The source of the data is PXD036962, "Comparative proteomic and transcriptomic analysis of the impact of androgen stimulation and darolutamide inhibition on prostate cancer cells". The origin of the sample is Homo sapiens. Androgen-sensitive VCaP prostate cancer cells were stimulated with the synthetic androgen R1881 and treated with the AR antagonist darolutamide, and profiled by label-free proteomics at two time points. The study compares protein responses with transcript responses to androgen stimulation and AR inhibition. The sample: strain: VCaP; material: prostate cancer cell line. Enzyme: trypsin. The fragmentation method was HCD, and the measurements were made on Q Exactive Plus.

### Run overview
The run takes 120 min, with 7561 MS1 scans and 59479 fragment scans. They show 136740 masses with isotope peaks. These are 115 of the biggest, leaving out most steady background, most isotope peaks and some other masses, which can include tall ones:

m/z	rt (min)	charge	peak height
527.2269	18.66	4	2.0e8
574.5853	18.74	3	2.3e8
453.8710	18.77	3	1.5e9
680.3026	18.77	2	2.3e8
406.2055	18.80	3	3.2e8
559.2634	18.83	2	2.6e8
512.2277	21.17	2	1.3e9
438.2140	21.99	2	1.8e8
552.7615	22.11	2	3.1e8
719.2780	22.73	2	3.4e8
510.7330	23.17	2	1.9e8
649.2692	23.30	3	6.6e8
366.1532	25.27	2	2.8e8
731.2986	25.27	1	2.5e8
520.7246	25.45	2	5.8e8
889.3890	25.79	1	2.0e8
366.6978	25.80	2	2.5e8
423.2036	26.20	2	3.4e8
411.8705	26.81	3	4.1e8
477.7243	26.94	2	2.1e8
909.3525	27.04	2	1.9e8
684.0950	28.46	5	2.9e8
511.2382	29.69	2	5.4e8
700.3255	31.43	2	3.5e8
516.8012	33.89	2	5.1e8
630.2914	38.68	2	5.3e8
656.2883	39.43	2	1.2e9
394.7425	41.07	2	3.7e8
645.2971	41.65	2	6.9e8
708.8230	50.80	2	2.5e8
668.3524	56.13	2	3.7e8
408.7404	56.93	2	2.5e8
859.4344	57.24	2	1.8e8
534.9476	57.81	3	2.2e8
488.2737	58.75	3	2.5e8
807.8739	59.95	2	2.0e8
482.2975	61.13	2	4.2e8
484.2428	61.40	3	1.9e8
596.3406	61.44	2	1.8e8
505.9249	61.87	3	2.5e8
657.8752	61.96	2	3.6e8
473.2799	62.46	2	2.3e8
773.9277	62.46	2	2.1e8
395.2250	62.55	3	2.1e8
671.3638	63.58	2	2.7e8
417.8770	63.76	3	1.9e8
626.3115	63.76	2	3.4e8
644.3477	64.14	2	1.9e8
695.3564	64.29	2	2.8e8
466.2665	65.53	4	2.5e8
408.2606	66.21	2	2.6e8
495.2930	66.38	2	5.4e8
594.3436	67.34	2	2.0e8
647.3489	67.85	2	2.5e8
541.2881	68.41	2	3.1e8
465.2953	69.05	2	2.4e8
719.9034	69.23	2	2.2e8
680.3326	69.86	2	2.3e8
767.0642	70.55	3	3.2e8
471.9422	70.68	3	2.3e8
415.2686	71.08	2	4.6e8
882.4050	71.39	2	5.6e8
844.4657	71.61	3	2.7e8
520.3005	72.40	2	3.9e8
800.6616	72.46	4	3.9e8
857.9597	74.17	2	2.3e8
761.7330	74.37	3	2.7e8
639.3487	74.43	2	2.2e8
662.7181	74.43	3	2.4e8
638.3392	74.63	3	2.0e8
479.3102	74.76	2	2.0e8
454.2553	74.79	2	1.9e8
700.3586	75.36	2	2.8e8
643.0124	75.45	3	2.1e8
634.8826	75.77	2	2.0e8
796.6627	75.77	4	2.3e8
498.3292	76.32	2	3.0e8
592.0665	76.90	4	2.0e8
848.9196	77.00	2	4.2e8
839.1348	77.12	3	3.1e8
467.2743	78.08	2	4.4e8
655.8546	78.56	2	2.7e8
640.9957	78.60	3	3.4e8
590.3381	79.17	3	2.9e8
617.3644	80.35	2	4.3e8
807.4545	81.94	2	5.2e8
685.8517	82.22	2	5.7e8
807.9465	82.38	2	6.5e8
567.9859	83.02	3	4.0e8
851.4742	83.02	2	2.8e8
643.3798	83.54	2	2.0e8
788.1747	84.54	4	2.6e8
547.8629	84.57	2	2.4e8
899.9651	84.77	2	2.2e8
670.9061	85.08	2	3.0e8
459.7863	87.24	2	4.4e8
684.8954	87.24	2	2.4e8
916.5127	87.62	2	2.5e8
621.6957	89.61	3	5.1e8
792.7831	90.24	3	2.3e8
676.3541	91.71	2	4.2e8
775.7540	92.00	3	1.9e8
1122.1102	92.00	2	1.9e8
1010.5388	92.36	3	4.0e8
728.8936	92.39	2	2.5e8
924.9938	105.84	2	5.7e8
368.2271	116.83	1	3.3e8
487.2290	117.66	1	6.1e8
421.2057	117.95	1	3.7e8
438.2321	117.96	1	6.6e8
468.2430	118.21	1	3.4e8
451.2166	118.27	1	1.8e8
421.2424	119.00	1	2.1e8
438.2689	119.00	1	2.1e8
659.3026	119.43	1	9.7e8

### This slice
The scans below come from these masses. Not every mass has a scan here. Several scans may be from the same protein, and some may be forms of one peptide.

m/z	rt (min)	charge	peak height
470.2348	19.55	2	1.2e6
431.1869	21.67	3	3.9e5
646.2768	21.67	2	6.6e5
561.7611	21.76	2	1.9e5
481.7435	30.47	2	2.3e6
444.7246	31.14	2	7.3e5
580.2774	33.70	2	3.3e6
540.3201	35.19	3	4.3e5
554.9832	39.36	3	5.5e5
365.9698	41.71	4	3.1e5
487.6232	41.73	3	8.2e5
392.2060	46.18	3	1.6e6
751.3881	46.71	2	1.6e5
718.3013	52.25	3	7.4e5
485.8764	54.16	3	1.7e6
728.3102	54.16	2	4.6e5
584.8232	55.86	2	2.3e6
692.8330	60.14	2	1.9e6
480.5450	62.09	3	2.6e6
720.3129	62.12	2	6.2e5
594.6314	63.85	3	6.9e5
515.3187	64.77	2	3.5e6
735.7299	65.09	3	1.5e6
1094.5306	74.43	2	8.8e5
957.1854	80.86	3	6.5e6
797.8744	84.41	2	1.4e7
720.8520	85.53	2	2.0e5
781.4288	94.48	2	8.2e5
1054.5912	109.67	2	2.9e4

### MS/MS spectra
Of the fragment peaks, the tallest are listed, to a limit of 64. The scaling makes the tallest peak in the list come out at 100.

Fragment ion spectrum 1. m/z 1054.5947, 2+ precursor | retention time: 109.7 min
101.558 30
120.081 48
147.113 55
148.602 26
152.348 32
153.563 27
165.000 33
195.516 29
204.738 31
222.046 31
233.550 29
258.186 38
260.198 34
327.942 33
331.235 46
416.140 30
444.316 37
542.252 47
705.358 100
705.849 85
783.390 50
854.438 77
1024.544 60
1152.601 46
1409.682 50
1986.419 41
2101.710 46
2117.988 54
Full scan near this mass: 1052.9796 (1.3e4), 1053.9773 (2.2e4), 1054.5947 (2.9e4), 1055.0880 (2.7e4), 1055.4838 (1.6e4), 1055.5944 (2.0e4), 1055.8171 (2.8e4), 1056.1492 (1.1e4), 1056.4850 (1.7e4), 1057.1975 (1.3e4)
Annotated peaks: y1+ (147.11), y2+ (260.20), y3+ (331.24), y4+ (444.32), b4+ (542.25), b12++ (705.36), b6+ (783.39), b7+ (854.44), b9+ (1024.54), b10+ (1152.60), b12+ (1409.68)
Peptide call: (+27.99)-RLEDQLAGLQQELAALALK
How sure: 0.75
Next best: -
Source protein: SUN domain-containing protein 2 (SUN2, Q9UH99), if the peptide is right

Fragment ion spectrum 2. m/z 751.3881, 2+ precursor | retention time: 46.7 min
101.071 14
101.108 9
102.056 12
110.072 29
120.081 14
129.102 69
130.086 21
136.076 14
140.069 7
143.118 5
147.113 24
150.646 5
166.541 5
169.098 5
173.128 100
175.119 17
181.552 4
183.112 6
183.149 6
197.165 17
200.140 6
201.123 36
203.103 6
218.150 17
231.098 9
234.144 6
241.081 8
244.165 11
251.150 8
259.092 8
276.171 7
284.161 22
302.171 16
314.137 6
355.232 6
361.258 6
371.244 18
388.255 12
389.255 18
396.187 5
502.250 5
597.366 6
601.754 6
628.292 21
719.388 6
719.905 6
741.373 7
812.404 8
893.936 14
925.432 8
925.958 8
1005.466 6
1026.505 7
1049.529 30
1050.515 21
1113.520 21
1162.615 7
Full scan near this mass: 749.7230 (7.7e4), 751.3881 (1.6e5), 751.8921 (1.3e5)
Annotated peaks: a1+ (101.11), immonium F (120.08), y1-H2O+ (129.10), y1-NH3+ (130.09), immonium Y (136.08), y1+ (147.11), y2+ (234.14), b2+ (276.17), a3+ (361.26), b3-H2O+ (371.24), b3+ (389.26), y6+ (628.29), prec-CH4SO++ (719.39), y7+ (741.37), y8+ (812.40), y11-CH4SO+ (1049.53), y11+ (1113.52)
Peptide call: KFLPGM(+15.99)AIGYSSSK
How sure: 0.99
Next best: -
Source protein: Spermidine synthase (SRM, P19623)

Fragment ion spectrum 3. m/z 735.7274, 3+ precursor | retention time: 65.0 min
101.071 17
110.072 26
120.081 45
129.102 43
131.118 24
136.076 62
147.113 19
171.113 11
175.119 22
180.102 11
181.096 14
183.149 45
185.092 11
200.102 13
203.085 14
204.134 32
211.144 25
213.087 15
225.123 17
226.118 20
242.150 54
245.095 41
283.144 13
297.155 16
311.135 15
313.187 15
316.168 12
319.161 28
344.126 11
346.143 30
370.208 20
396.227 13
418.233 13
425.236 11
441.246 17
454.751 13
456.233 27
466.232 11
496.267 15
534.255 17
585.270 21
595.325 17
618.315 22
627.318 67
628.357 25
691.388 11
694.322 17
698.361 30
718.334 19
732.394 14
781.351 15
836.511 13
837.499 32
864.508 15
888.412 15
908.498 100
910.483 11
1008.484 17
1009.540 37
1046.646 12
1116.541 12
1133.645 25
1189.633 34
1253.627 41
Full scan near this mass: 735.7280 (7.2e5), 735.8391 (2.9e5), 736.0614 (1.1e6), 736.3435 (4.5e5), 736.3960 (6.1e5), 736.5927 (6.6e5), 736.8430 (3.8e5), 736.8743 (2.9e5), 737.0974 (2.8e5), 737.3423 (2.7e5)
Annotated peaks: immonium Q (101.07), immonium H (110.07), y1+ (175.12), b2-NH3+ (225.12), b2+ (242.15), int(QAL) (313.19), int(PM(+15.99)T) (346.14), b3+ (370.21), b4+ (441.25), y8++ (454.75), y4+ (456.23), y9-H2O++ (496.27), y5+ (585.27), y11-H2O++ (618.32), y11++ (627.32), y6+ (698.36), y13++ (732.39), y8+ (908.50), y9+ (1009.54), y11-CH4SO+ (1189.63), y11+ (1253.63)
Peptide call: IQQALTSPLPM(+15.99)TPILEGSHR
How sure: 0.99
Next best: -
Source protein: Phosphatase and actin regulator 4 (PHACTR4, Q8IZ21)

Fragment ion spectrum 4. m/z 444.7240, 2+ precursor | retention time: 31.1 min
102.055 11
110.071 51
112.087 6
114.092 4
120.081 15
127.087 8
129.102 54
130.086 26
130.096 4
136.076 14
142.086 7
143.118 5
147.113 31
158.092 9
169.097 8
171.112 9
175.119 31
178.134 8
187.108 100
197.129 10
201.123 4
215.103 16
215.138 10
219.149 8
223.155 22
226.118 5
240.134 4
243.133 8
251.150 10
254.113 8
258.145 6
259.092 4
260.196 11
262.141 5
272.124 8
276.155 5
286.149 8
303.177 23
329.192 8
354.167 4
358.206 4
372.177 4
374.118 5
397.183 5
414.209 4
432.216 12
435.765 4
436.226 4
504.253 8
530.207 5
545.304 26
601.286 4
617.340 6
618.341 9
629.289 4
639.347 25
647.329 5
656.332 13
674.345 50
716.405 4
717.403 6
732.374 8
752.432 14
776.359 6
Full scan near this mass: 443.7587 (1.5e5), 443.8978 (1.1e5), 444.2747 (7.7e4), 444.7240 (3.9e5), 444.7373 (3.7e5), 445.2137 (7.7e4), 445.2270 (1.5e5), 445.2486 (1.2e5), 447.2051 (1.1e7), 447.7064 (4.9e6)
Annotated peaks: immonium E (102.06), immonium R-NH3 (112.09), y1-NH3+ (158.09), y1+ (175.12), a2+ (187.11), b2+ (215.10), y2-NH3+ (286.15), y2+ (303.18), int(ELE-H2O) (354.17), int(ELE) (372.18), y3-H2O+ (414.21), y3+ (432.22), y4+ (545.30), y5-H2O+ (656.33), y5+ (674.35)
Peptide call: DVELEQR
How sure: 0.99
Next best: -
Source protein: Protein DOP1A (DOP1A, Q5JWR5)

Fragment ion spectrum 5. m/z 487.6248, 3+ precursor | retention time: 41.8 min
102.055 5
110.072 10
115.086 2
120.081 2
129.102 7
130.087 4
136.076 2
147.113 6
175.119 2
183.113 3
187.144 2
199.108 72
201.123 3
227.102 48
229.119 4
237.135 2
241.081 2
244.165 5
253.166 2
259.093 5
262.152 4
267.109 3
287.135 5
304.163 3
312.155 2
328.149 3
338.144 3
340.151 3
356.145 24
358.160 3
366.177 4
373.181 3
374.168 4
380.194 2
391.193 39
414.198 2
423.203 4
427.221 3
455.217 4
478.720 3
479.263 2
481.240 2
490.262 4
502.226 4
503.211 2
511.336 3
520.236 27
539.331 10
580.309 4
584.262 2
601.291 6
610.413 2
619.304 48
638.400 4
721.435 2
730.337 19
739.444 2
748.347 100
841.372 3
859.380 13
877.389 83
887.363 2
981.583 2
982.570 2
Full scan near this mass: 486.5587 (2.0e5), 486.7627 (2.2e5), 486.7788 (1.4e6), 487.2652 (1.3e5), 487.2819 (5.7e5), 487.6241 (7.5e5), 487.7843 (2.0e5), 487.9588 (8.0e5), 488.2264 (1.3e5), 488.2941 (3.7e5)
Annotated peaks: immonium E (102.06), immonium H (110.07), y1-H2O+ (129.10), y1-NH3+ (130.09), y1+ (147.11), b3-H2O++ (175.12), y2+ (244.17), b2-NH3+ (253.17), a5+ (511.34), b5+ (539.33), b6+ (638.40), b7-H2O+ (721.44), b7+ (739.44), b9+ (981.58)
Peptide call: IRPTAVTLEHVPK
How sure: 0.90
Next best: -
Source protein: SUN domain-containing protein 2 (SUN2, Q9UH99)

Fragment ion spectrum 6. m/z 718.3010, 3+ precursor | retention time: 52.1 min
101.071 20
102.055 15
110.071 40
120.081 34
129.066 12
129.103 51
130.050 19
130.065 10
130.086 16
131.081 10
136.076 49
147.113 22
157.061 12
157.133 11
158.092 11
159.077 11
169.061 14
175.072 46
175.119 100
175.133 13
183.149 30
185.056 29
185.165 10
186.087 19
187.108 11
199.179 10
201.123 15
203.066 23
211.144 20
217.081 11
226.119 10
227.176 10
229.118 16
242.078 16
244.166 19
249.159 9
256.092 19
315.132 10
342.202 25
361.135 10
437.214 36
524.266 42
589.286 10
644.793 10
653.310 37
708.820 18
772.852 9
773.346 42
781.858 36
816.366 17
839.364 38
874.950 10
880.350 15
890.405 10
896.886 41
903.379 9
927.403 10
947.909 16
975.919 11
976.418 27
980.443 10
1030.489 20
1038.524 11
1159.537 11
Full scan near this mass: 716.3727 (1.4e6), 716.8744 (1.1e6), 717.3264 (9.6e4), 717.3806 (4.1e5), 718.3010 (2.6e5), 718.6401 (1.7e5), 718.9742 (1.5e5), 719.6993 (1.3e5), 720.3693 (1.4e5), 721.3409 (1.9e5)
Annotated peaks: immonium Q (101.07), immonium E (102.06), immonium F (120.08), int(GT-CO) (131.08), y1-NH3+ (158.09), int(GT) (159.08), a2+ (175.07), y1+ (175.12), int(PL-CO) (183.15), b2-H2O+ (185.06), b2+ (203.07), int(PL) (211.14), int(TD) (217.08), b3-H2O+ (242.08), b4+ (361.14), y3+ (437.21), y8++ (524.27), y10-NH3++ (644.79), y10++ (653.31), y11-H2O++ (708.82), y12-H2O++ (772.85), y12-NH3++ (773.35), y12++ (781.86), y13++ (839.36), y14++ (896.89), y16++ (975.92), y8-NH3+ (1030.49), y9-NH3+ (1159.54)
Peptide call: DSGTDDQEEEPLERDFDR
How sure: 0.90
Next best: -
Source protein: Ribonuclease H2 subunit C (RNASEH2C, Q8TDP1)

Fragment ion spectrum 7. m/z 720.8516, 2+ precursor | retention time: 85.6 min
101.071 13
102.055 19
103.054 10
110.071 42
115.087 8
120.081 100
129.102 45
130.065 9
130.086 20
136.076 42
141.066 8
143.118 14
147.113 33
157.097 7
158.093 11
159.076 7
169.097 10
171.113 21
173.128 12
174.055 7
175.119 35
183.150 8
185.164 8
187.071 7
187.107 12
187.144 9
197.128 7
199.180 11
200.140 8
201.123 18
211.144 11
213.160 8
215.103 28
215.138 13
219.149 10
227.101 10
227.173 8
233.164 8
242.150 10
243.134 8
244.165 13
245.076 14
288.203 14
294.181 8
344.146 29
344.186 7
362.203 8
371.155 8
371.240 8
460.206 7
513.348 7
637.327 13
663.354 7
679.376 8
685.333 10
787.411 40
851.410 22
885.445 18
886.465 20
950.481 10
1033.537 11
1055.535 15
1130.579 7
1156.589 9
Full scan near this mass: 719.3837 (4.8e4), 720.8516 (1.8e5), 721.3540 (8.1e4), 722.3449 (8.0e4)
Annotated peaks: immonium E (102.06), immonium F (120.08), y1-NH3+ (158.09), y1+ (175.12), a2+ (187.11), b2+ (215.10), y2+ (288.20), b3+ (344.15), y3-CH4SO+ (371.24), y5+ (663.35), y7-CH4SO+ (787.41), y7+ (851.41), y8+ (950.48)
Peptide call: VDEFVGMLDM(+15.99)LR
How sure: 0.75
Next best: VDEFVGM(+15.99)LDMLR [0.15]
Localization is not certain.
Source protein: Biogenesis of lysosome-related organelles complex 1 subunit 4 (BLOC1S4, Q9NUP1)

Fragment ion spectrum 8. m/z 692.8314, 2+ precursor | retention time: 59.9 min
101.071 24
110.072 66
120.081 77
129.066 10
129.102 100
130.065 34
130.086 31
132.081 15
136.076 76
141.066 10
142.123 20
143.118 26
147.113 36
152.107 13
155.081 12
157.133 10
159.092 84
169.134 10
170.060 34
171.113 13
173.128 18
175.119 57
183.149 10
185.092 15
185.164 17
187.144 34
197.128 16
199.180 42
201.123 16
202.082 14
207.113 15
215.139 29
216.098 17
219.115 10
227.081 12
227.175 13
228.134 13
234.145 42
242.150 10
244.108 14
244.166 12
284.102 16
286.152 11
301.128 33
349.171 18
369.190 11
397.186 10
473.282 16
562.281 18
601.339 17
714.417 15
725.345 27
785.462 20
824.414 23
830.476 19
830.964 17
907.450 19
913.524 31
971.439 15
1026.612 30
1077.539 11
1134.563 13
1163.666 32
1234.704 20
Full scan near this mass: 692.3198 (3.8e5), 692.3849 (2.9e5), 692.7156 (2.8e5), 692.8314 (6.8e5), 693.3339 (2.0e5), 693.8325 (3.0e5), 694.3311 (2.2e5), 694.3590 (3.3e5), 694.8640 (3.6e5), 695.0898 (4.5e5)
Annotated peaks: y1-H2O+ (129.10), y1-NH3+ (130.09), immonium Y (136.08), y1+ (147.11), immonium W (159.09), int(GGI) (228.13), y2+ (234.15), b2+ (244.11), b3+ (301.13), y3+ (349.17), y5+ (562.28), y6+ (725.35), y7+ (824.41), y8-CH4SO+ (907.45)
Peptide call: WGGIM(+15.99)VYNVDSK
How sure: 0.99
Next best: -
Source protein: GPI-anchor transamidase component PIGS (PIGS, Q96S52)

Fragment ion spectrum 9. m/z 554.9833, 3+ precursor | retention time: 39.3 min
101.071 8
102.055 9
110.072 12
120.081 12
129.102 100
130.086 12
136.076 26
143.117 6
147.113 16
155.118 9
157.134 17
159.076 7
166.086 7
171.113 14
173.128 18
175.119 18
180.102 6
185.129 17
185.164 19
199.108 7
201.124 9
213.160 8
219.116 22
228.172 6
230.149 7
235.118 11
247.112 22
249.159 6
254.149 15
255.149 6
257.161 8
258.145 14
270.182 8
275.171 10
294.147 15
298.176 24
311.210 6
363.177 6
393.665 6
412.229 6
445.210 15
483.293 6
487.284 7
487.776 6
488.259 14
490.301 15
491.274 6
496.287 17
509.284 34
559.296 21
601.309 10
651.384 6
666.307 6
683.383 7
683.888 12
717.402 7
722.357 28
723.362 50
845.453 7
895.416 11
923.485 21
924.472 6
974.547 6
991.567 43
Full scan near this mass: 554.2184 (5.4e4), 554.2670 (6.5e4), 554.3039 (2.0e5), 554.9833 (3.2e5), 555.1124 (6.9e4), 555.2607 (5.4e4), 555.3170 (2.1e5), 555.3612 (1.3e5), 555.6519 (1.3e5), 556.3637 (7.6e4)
Annotated peaks: immonium Q (101.07), immonium H (110.07), y1-H2O+ (129.10), y1-NH3+ (130.09), y1+ (147.11), a2+ (171.11), b2+ (199.11), y4++ (255.15), y2-H2O+ (257.16), y2-NH3+ (258.15), a3+ (270.18), y2+ (275.17), b3+ (298.18), int(PHQ) (363.18), y3+ (412.23), b4+ (445.21), int(PGSIK) (483.29), y9-H2O++ (487.28), y9-NH3++ (487.78), y4-H2O+ (491.27), y9++ (496.29), y4+ (509.28), y12-CH4SO++ (651.38), y12++ (683.38), y9-NH3+ (974.55), y9+ (991.57)
Peptide call: (+27.99)-GLVM(+15.99)VKPGSIKPHQK
How sure: 0.85
Next best: -
Source protein: Elongation factor Tu, mitochondrial (TUFM, P49411)

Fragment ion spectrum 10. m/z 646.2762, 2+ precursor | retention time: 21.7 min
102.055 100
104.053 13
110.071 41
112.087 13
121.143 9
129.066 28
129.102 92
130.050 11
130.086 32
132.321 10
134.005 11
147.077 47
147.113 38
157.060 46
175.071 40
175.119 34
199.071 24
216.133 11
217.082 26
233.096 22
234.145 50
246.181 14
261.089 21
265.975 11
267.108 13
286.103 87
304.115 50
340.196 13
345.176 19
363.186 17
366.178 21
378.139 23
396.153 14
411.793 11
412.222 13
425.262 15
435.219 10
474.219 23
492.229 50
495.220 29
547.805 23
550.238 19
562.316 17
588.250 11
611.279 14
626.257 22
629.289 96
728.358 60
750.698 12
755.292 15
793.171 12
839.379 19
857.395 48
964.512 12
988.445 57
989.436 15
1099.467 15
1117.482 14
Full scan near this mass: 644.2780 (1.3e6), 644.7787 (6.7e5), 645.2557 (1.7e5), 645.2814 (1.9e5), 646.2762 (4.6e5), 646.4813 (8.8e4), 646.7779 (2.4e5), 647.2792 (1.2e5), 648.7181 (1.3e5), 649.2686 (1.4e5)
Annotated peaks: immonium E (102.06), immonium M (104.05), immonium H (110.07), y1-H2O+ (129.10), y1-NH3+ (130.09), a2+ (147.08), y1+ (147.11), b2-H2O+ (157.06), b2+ (175.07), int(SE-H2O) (199.07), y2-H2O+ (216.13), int(SE) (217.08), int(EM-CO) (233.10), y2+ (234.15), int(EM) (261.09), int(HE) (267.11), b3-H2O+ (286.10), b3+ (304.12), y3-H2O+ (345.18), y3+ (363.19), int(EVH) (366.18), int(HEE-H2O) (378.14), int(HEE) (396.15), y4-H2O+ (474.22), y4+ (492.23), int(EVHE) (495.22), y9-H2O++ (550.24), y5-H2O+ (611.28), y5+ (629.29), y6+ (728.36), y7+ (857.40), y8+ (988.45), y9-H2O+ (1099.47), y9+ (1117.48)
Peptide call: SSEMEVHEESK
How sure: 0.99
Next best: -
Source protein: Phosphatase and actin regulator 4 (PHACTR4, Q8IZ21)

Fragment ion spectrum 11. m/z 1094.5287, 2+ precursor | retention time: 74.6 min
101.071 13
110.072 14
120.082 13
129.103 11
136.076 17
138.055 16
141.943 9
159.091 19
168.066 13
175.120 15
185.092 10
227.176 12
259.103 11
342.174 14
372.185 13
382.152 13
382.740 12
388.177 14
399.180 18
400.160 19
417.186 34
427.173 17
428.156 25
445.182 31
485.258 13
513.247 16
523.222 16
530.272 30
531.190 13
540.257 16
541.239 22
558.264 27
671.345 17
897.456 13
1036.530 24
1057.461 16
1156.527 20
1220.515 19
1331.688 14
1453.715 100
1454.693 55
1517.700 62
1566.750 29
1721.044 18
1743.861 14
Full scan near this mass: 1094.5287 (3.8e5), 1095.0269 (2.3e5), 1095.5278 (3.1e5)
Annotated peaks: immonium Q (101.07), immonium Y (136.08), immonium W (159.09), y1+ (175.12), b3+ (259.10), a4+ (417.19), b4-H2O+ (427.17), b4-NH3+ (428.16), b4+ (445.18), a5+ (530.27), b5-H2O+ (540.26), b5-NH3+ (541.24), b5+ (558.26), b6+ (671.35), y9+ (1057.46), y10-CH4SO+ (1156.53), y10+ (1220.52), y13+ (1517.70), y15+ (1743.86)
Peptide call: SNGWILPTVYQGM(+15.99)YNATTR
How sure: 0.90
Next best: -
Source protein: Aflatoxin B1 aldehyde reductase member 2 (AKR7A2, O43488)

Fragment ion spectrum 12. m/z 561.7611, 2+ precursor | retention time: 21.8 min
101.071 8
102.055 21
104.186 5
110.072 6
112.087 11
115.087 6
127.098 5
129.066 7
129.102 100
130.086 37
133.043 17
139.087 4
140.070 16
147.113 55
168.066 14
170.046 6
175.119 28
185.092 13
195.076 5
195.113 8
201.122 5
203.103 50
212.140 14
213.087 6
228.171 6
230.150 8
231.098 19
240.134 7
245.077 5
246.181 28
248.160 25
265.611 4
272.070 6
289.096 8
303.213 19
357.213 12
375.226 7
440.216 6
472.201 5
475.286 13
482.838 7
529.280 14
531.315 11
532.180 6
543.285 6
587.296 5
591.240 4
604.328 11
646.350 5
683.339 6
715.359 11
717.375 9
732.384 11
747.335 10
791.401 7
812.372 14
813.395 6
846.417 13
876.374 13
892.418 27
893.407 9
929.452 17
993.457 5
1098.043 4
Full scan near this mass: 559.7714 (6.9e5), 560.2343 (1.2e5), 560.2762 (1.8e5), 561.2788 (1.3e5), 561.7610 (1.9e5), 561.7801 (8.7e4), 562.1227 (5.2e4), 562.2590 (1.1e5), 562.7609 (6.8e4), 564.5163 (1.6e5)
Annotated peaks: immonium Q (101.07), immonium E (102.06), y1-H2O+ (129.10), y1-NH3+ (130.09), immonium C(cam) (133.04), y1+ (147.11), a2+ (203.10), b2-H2O+ (213.09), y2-H2O+ (230.15), b2+ (231.10), y2+ (248.16), y4+ (475.29), int(C(+57.02)QEN) (532.18), y5-NH3+ (587.30), y5+ (604.33), y6-NH3+ (715.36), y6+ (732.38), y7+ (892.42)
Peptide call: TEC(+57.02)QENITK
How sure: 0.99
Next best: -
Source protein: ATPase PAAT (PAAT, Q9H8K7)

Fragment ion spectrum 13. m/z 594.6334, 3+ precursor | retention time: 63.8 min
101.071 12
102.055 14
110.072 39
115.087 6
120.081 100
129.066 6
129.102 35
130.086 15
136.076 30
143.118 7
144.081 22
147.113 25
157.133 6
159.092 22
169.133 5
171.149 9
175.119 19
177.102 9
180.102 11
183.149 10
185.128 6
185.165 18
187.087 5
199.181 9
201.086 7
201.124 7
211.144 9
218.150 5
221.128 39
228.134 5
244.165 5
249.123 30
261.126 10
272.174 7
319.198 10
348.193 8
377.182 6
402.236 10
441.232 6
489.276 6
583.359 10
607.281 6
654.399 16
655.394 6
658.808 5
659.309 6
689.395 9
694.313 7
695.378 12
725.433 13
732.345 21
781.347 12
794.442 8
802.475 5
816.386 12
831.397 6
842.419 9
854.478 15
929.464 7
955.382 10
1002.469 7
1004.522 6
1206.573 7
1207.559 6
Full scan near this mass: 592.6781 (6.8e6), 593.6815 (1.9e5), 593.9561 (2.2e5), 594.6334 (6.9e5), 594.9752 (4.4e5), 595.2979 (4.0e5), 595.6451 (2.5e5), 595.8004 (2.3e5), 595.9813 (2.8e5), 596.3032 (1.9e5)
Annotated peaks: immonium Q (101.07), immonium E (102.06), immonium F (120.08), y1-H2O+ (129.10), y1-NH3+ (130.09), y1+ (147.11), immonium W (159.09), b5+ (583.36), y4+ (607.28), b6+ (654.40), y5+ (694.31), b7+ (725.43), y6+ (781.35), b8+ (854.48)
Peptide call: RLEALAAEFSSNW(+31.99)QK
How sure: 0.85
Next best: -
Source protein: SUN domain-containing protein 2 (SUN2, Q9UH99)

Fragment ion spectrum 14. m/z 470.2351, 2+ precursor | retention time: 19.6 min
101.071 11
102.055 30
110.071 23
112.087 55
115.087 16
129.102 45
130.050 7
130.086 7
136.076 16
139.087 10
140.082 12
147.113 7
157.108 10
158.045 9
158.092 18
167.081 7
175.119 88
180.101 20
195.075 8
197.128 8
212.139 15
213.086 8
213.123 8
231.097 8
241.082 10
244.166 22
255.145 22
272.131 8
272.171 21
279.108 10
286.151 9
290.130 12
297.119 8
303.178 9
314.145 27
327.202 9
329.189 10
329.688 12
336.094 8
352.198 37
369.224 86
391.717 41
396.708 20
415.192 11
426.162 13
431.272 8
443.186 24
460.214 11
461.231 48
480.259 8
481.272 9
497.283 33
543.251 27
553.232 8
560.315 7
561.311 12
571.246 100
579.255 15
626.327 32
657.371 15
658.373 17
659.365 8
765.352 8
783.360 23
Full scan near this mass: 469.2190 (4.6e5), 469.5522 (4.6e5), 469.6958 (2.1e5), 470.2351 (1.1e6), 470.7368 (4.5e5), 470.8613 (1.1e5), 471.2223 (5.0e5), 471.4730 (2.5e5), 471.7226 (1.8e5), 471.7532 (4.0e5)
Annotated peaks: immonium Q (101.07), immonium E (102.06), immonium R-NH3 (112.09), a1+ (130.05), y1-H2O+ (157.11), b1+ (158.05), y1-NH3+ (158.09), y1+ (175.12), y2-NH3+ (255.15), y2+ (272.17), a2+ (286.15), b2-NH3+ (297.12), b2+ (314.15), y3-NH3+ (352.20), y3+ (369.22), y6++ (391.72), a3+ (415.19), b3-NH3+ (426.16), b3+ (443.19), prec-H2O++ (461.23), y4-NH3+ (480.26), y4+ (497.28), a4+ (543.25), b4-H2O+ (553.23), b4+ (571.25), y5+ (626.33), b6+ (765.35)
Peptide call: (+27.99)-EREQPPR
How sure: 0.90
Next best: -
Source protein: Non-POU domain-containing octamer-binding protein (NONO, Q15233) (or a close relative)

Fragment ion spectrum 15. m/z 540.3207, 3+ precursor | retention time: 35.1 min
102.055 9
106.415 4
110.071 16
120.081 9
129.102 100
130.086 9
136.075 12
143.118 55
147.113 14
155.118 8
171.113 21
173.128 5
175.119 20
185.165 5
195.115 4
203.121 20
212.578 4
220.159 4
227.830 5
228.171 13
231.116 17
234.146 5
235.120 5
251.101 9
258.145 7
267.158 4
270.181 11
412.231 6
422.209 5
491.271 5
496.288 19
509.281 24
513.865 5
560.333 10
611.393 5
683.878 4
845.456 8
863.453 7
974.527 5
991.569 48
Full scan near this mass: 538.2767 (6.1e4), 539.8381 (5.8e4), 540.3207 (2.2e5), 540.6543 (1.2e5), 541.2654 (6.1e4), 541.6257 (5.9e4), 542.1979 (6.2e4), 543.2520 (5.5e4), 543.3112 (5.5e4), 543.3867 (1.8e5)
Relative to scan 9, this peptide measures about 43.99 Da lighter. Shared peaks include that scan's y1+, y3+, y4+, y9+ and y9++.
Annotated peaks: immonium H (110.07), y1-H2O+ (129.10), y1-NH3+ (130.09), a2+ (143.12), y1+ (147.11), b2+ (171.11), int(VM-CO) (203.12), int(VK) (228.17), int(VM) (231.12), int(PH) (235.12), y2-NH3+ (258.15), b3+ (270.18), y3+ (412.23), y4-H2O+ (491.27), y9++ (496.29), y4+ (509.28), y10++ (560.33), y9+ (991.57)
Peptide call: GLVMVKPGSIKPHQK
How sure: 0.99
Next best: -
Source protein: Elongation factor Tu, mitochondrial (TUFM, P49411)

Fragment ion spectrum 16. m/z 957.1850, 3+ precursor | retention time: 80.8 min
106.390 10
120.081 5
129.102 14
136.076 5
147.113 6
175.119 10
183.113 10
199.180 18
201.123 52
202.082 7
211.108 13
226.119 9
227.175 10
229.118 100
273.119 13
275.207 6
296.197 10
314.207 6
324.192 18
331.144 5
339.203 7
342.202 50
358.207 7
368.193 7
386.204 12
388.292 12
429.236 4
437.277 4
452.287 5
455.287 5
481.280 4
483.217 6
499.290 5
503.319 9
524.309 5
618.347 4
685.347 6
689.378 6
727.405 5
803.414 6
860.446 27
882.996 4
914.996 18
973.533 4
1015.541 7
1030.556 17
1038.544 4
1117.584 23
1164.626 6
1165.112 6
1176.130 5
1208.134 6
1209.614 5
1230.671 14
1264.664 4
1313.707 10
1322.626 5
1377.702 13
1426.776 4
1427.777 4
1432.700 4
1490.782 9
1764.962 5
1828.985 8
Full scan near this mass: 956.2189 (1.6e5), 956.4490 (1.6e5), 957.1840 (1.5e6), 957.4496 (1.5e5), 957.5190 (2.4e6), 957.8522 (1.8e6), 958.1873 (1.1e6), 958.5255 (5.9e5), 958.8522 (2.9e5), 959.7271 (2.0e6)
Annotated peaks: y1-H2O+ (129.10), y1+ (147.11), int(IL-CO) (199.18), a2+ (201.12), int(NS) (202.08), b2-H2O+ (211.11), int(PQ) (226.12), int(IL) (227.18), b2+ (229.12), int(SGGA) (273.12), y2+ (275.21), a3+ (314.21), b3-H2O+ (324.19), int(PQL) (339.20), b3+ (342.20), int(AINS) (386.20), y3+ (388.29), b4-H2O+ (437.28), int(PQLL) (452.29), b4+ (455.29), y4+ (503.32), b5-H2O+ (524.31), y5+ (618.35), y6+ (689.38), b8+ (727.41), y8+ (860.45), y17-CH4SO++ (883.00), y17++ (915.00), y9+ (973.53), y19++ (1015.54), y10+ (1030.56), y11+ (1117.58), y23++ (1164.63), y24-CH4SO++ (1176.13), y24++ (1208.13), y12+ (1230.67), y25++ (1264.66), y13-CH4SO+ (1313.71), y13+ (1377.70), y14+ (1490.78), y17+ (1828.99)
Peptide call: EVILSGGAINSPQLLM(+15.99)LSGIGNADDLKK
How sure: 0.99
Next best: -
Source protein: Choline dehydrogenase, mitochondrial (CHDH, Q8NE62)

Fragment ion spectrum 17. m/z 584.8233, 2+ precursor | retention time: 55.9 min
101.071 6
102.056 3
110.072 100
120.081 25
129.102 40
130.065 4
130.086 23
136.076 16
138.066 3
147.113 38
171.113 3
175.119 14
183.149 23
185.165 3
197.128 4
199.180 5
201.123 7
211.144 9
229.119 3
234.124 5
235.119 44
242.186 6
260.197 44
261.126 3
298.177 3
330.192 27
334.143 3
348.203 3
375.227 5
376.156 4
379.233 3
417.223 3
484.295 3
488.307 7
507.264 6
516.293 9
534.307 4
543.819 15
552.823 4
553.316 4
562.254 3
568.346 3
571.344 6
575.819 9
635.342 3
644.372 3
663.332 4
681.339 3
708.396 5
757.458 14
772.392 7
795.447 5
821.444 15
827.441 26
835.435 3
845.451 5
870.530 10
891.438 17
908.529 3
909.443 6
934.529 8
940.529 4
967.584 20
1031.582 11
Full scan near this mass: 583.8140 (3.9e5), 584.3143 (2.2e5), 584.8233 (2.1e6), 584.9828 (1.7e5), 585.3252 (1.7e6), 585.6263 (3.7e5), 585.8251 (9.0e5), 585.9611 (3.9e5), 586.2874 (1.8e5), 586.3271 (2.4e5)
Annotated peaks: immonium H (110.07), y1-H2O+ (129.10), y1-NH3+ (130.09), y1+ (147.11), int(PL-CO) (183.15), int(LS) (201.12), int(PL) (211.14), int(LD) (229.12), b2+ (235.12), y2-H2O+ (242.19), y2+ (260.20), int(M(+15.99)L) (261.13), int(PLS) (298.18), b3-H2O+ (330.19), int(SVM(+15.99)) (334.14), b3+ (348.20), y3+ (375.23), int(M(+15.99)LD) (376.16), b4-H2O+ (417.22), y9-CH4SO++ (484.30), y4+ (488.31), y9++ (516.29), b5+ (534.31), prec-CH4SO++ (552.82), y5-CH4SO+ (571.34), prec-H2O++ (575.82), y5+ (635.34), b6-H2O+ (663.33), b6+ (681.34), y7+ (821.44), b8-CH4SO+ (845.45), y8-CH4SO+ (870.53), b8-H2O+ (891.44), b8+ (909.44), y8+ (934.53), y9-CH4SO+ (967.58), y9+ (1031.58)
Peptide call: HPLSVM(+15.99)LDLK
How sure: 0.99
Next best: -
Source protein: THO complex subunit 5 (THOC5, Q13769)

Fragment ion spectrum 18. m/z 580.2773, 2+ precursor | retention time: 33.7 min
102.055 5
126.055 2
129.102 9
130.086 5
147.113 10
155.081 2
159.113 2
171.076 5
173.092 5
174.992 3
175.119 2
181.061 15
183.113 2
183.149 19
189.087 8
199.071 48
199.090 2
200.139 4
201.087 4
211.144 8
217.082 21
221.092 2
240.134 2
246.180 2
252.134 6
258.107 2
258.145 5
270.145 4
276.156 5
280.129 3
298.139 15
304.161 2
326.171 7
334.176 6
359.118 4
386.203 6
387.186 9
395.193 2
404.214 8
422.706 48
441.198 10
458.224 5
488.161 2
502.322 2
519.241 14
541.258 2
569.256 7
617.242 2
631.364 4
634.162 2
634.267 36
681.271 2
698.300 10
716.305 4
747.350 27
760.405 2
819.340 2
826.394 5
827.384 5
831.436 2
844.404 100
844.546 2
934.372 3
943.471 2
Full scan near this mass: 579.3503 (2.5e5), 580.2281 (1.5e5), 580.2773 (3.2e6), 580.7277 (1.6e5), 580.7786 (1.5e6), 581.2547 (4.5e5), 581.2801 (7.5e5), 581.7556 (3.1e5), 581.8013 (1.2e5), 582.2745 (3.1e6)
Annotated peaks: a1+ (102.06), y1-H2O+ (129.10), y1-NH3+ (130.09), y1+ (147.11), int(PL-CO) (183.15), a2+ (189.09), b2-H2O+ (199.07), int(PL) (211.14), b2+ (217.08), int(QE) (258.11), y2-H2O+ (258.15), y2+ (276.16), b3-H2O+ (298.14), int(PLD) (326.17), int(DDQ) (359.12), y3-H2O+ (386.20), y3-NH3+ (387.19), b4-H2O+ (395.19), y3+ (404.21), y7++ (422.71), int(PLDD) (441.20), int(DDQE) (488.16), y4+ (519.24), int(PLDDQ) (569.26), y5-NH3+ (617.24), y5+ (634.27), int(PLDDQE) (698.30), y6+ (747.35), y7-H2O+ (826.39), y7-NH3+ (827.38), y7+ (844.40), y8+ (943.47)
Peptide call: ESVPLDDQEK
How sure: 0.99
Next best: -
Source protein: GPI-anchor transamidase component PIGS (PIGS, Q96S52)

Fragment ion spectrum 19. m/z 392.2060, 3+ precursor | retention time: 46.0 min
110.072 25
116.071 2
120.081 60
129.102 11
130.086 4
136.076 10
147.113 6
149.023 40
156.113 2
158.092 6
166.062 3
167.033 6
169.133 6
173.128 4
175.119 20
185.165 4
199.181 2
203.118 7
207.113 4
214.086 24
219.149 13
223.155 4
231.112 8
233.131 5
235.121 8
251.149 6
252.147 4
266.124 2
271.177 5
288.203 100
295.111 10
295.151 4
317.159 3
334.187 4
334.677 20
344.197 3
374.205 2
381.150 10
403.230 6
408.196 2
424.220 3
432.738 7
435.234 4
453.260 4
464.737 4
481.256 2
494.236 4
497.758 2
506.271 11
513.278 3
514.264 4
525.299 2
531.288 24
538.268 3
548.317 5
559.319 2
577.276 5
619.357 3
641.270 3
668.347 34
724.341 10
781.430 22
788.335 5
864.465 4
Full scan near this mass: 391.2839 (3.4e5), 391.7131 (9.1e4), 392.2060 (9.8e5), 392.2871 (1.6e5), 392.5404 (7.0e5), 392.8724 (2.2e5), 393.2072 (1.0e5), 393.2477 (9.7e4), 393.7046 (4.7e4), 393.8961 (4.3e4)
Annotated peaks: immonium H (110.07), immonium F (120.08), y1-NH3+ (158.09), y1+ (175.12), a2+ (219.15), int(LH-CO) (223.16), int(LH) (251.15), int(HQ) (266.12), y2-NH3+ (271.18), y2+ (288.20), int(FM(+15.99)) (295.11), y5++ (334.68), int(HQD) (381.15), y3+ (403.23), int(FM(+15.99)L) (408.20), y7-CH4SO++ (432.74), y7++ (464.74), int(LHQD) (494.24), y8-CH4SO++ (506.27), y4-H2O+ (513.28), y4-NH3+ (514.26), y4+ (531.29), y8++ (538.27), y5+ (668.35), y6+ (781.43), y7-CH4SO+ (864.47)
Peptide call: VFM(+15.99)LHQDLR
How sure: 0.99
Next best: -
Source protein: Histone-lysine N-methyltransferase EHMT2 (EHMT2, Q96KQ7)

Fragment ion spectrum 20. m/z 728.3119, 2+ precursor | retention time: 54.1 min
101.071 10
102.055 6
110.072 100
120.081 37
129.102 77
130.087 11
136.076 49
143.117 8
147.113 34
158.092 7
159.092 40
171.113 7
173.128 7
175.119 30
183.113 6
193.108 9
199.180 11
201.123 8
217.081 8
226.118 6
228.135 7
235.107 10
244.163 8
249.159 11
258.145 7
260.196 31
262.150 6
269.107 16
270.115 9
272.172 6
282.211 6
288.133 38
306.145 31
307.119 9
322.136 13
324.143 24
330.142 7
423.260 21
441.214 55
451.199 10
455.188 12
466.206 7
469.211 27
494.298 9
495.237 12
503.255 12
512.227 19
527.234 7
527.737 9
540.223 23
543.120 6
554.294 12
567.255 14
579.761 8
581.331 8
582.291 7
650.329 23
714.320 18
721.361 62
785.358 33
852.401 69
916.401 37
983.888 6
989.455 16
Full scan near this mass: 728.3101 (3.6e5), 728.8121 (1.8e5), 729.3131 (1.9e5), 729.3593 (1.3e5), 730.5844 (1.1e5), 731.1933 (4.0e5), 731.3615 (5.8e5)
Annotated peaks: immonium H (110.07), immonium F (120.08), y1-NH3+ (158.09), immonium W (159.09), y1+ (175.12), b2+ (217.08), y2+ (262.15), int(FTG-H2O) (288.13), int(FTG) (306.15), int(MAFT) (451.20), int(WHM) (455.19), y4+ (466.21), y9-CH4SO++ (495.24), y5-CH4SO+ (503.26), a4+ (512.23), y9++ (527.23), y9++ M+1 (527.74), b4+ (540.22), y5+ (567.26), y6-CH4SO+ (650.33), y6+ (714.32), y7-CH4SO+ (721.36), y7+ (785.36), y8-CH4SO+ (852.40), y8+ (916.40), y9-CH4SO+ (989.46)
Peptide call: TDWHMAFTGM(+15.99)SR
How sure: 0.99
Next best: -
Source protein: Protein PRRC1 (PRRC1, Q96M27)

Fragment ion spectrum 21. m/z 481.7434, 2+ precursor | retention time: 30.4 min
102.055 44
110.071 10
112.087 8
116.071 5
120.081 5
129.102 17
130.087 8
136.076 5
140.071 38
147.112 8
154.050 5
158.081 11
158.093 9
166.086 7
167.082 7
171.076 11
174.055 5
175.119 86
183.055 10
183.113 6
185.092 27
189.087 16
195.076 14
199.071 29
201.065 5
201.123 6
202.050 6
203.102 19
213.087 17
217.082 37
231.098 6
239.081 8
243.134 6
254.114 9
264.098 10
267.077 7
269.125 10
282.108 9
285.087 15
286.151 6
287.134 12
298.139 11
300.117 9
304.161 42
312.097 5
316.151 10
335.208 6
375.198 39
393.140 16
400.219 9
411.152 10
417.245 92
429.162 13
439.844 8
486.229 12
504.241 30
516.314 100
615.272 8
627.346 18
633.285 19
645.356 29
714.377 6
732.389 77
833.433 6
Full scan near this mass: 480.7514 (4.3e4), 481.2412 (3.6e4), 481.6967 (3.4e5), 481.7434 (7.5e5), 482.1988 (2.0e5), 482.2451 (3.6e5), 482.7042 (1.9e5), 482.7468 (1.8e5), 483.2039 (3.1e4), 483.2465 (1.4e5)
Annotated peaks: a1+ (102.06), immonium R-NH3 (112.09), y1-NH3+ (158.09), int(TS-H2O) (171.08), y1+ (175.12), int(TS) (189.09), int(SE-H2O) (199.07), a2+ (203.10), b2-H2O+ (213.09), int(SE) (217.08), b2+ (231.10), int(LE) (243.13), y2-H2O+ (286.15), y2-NH3+ (287.13), int(SEV-H2O) (298.14), b3-H2O+ (300.12), y2+ (304.16), int(SEV) (316.15), y3-NH3+ (400.22), y3+ (417.25), b4-H2O+ (429.16), y4+ (516.31), y5-H2O+ (627.35), y5+ (645.36), y6-H2O+ (714.38), y6+ (732.39), y7+ (833.43)
Peptide call: ETSEVLER
How sure: 0.99
Next best: -
Source protein: Phosphatase and actin regulator 4 (PHACTR4, Q8IZ21)

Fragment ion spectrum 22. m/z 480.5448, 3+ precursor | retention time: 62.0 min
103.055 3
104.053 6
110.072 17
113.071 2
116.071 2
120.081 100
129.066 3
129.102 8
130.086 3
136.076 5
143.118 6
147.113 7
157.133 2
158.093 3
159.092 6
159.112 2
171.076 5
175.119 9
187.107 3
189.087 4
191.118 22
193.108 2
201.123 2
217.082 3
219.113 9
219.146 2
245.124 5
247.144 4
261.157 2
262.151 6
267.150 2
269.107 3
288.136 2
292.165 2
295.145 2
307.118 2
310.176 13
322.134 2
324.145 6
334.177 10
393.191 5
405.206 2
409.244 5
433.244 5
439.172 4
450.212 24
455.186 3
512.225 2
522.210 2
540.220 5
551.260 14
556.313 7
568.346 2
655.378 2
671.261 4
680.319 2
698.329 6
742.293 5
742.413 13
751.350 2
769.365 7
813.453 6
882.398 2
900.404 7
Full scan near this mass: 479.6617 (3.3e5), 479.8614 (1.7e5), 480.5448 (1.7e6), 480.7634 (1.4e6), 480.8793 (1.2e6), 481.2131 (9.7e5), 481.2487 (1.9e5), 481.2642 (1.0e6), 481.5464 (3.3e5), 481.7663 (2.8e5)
Compared with scan 20, this peptide measures about 16.00 Da lighter. Shared peaks include that scan's b2+, b4+, y1+ and y2+. Moved by the same mass: that scan's y4+ to 450.21, y5+ to 551.26, y6+ to 698.33, y7+ to 769.37, y8+ to 900.40.
Annotated peaks: immonium M (104.05), immonium H (110.07), immonium F (120.08), y1-NH3+ (158.09), immonium W (159.09), y1+ (175.12), a2+ (189.09), int(AF-CO) (191.12), b2+ (217.08), int(AF) (219.11), y2-NH3+ (245.12), y2+ (262.15), int(HM) (269.11), int(WH) (324.15), y3+ (393.19), int(DWH) (439.17), y4+ (450.21), int(WHM) (455.19), a4+ (512.23), b4-H2O+ (522.21), b4+ (540.22), y5+ (551.26), b5+ (671.26), y6-H2O+ (680.32), y6+ (698.33), b6+ (742.29), y7-H2O+ (751.35), y7+ (769.37), y8-H2O+ (882.40), y8+ (900.40)
Peptide call: TDWHMAFTGMSR
How sure: 0.99
Next best: -
Source protein: Protein PRRC1 (PRRC1, Q96M27)

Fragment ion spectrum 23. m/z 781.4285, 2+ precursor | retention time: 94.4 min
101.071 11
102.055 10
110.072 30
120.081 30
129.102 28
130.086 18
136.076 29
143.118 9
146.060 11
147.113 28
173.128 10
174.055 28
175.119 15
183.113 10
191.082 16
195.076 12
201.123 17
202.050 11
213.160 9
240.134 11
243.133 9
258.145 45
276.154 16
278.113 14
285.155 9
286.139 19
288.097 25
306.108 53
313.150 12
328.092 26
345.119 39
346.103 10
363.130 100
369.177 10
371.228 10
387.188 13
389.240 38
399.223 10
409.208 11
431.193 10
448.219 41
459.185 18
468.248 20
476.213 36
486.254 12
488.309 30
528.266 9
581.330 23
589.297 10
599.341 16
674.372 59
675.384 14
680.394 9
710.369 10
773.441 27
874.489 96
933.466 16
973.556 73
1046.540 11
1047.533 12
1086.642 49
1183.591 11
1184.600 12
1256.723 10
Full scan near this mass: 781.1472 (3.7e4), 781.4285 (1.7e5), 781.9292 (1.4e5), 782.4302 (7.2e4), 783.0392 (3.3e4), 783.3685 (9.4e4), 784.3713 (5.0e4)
Annotated peaks: immonium E (102.06), y1-H2O+ (129.10), y1-NH3+ (130.09), y1+ (147.11), int(VT-CO) (173.13), int(VT-H2O) (183.11), a1+ (191.08), int(VT) (201.12), int(LV) (213.16), int(LE) (243.13), y2-H2O+ (258.15), y2+ (276.15), a2+ (278.11), int(VGE) (286.14), b2-H2O+ (288.10), b2+ (306.11), b3-H2O+ (345.12), b3+ (363.13), y3-H2O+ (371.23), int(TVGE) (387.19), y3+ (389.24), int(GEVL) (399.22), a4+ (448.22), b4+ (476.21), y4+ (488.31), b5+ (589.30), y5-H2O+ (599.34), y6+ (674.37), y7+ (773.44), y8+ (874.49), y9+ (973.56), y10+ (1086.64)
Peptide call: W(+31.99)SGLLVTVGEVLEK
How sure: 0.90
Next best: -
Source protein: Protein PRRC1 (PRRC1, Q96M27)

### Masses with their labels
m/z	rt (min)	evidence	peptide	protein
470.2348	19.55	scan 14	(+27.99)-EREQPPR	NONO (or a close relative)
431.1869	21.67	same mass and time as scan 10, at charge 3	SSEMEVHEESK	PHACTR4
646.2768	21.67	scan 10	SSEMEVHEESK	PHACTR4
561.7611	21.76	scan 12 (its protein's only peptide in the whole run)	TEC(+57.02)QENITK	PAAT (rests on one peptide)
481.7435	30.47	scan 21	ETSEVLER	PHACTR4
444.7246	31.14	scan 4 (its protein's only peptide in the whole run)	DVELEQR	DOP1A (rests on one peptide)
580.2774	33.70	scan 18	ESVPLDDQEK	PIGS
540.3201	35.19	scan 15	GLVMVKPGSIKPHQK	TUFM
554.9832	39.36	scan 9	(+27.99)-GLVM(+15.99)VKPGSIKPHQK	TUFM
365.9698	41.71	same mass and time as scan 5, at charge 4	IRPTAVTLEHVPK	SUN2
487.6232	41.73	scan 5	IRPTAVTLEHVPK	SUN2
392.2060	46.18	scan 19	VFM(+15.99)LHQDLR	EHMT2
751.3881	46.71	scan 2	KFLPGM(+15.99)AIGYSSSK	SRM
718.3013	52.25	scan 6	DSGTDDQEEEPLERDFDR	RNASEH2C
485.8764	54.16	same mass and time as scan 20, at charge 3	TDWHMAFTGM(+15.99)SR	PRRC1
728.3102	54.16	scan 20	TDWHMAFTGM(+15.99)SR	PRRC1
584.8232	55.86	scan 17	HPLSVM(+15.99)LDLK	THOC5
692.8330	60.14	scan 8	WGGIM(+15.99)VYNVDSK	PIGS
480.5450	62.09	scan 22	TDWHMAFTGMSR	PRRC1
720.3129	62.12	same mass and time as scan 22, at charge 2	TDWHMAFTGMSR	PRRC1
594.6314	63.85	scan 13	RLEALAAEFSSNW(+31.99)QK	SUN2
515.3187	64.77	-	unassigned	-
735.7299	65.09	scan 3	IQQALTSPLPM(+15.99)TPILEGSHR	PHACTR4
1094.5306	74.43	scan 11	SNGWILPTVYQGM(+15.99)YNATTR	AKR7A2
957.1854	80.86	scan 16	EVILSGGAINSPQLLM(+15.99)LSGIGNADDLKK	CHDH
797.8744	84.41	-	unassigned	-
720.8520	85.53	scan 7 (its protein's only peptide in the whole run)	VDEFVGMLDM(+15.99)LR (site uncertain)	BLOC1S4 (rests on one peptide)
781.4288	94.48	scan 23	W(+31.99)SGLLVTVGEVLEK	PRRC1
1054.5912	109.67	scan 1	(+27.99)-RLEDQLAGLQQELAALALK (uncertain)	SUN2, if the peptide is right

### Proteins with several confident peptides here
- Scans 3, 10 and 21: 3 peptides of Phosphatase and actin regulator 4 (PHACTR4, Q8IZ21). These scans cover residues 60-67, 421-440 and 684-694 of its 702 residues.
- Scans 5 and 13: 2 peptides of SUN domain-containing protein 2 (SUN2, Q9UH99). These scans cover residues 286-300 and 619-631 of its 717 residues. Scan 1 may belong here too.
- Scans 8 and 18: 2 peptides of GPI-anchor transamidase component PIGS (PIGS, Q96S52). These scans cover residues 72-81 and 356-367 of its 555 residues.
- Scans 20, 22 and 23: 2 peptides of Protein PRRC1 (PRRC1, Q96M27). These scans cover residues 389-402 and 410-421 of its 445 residues.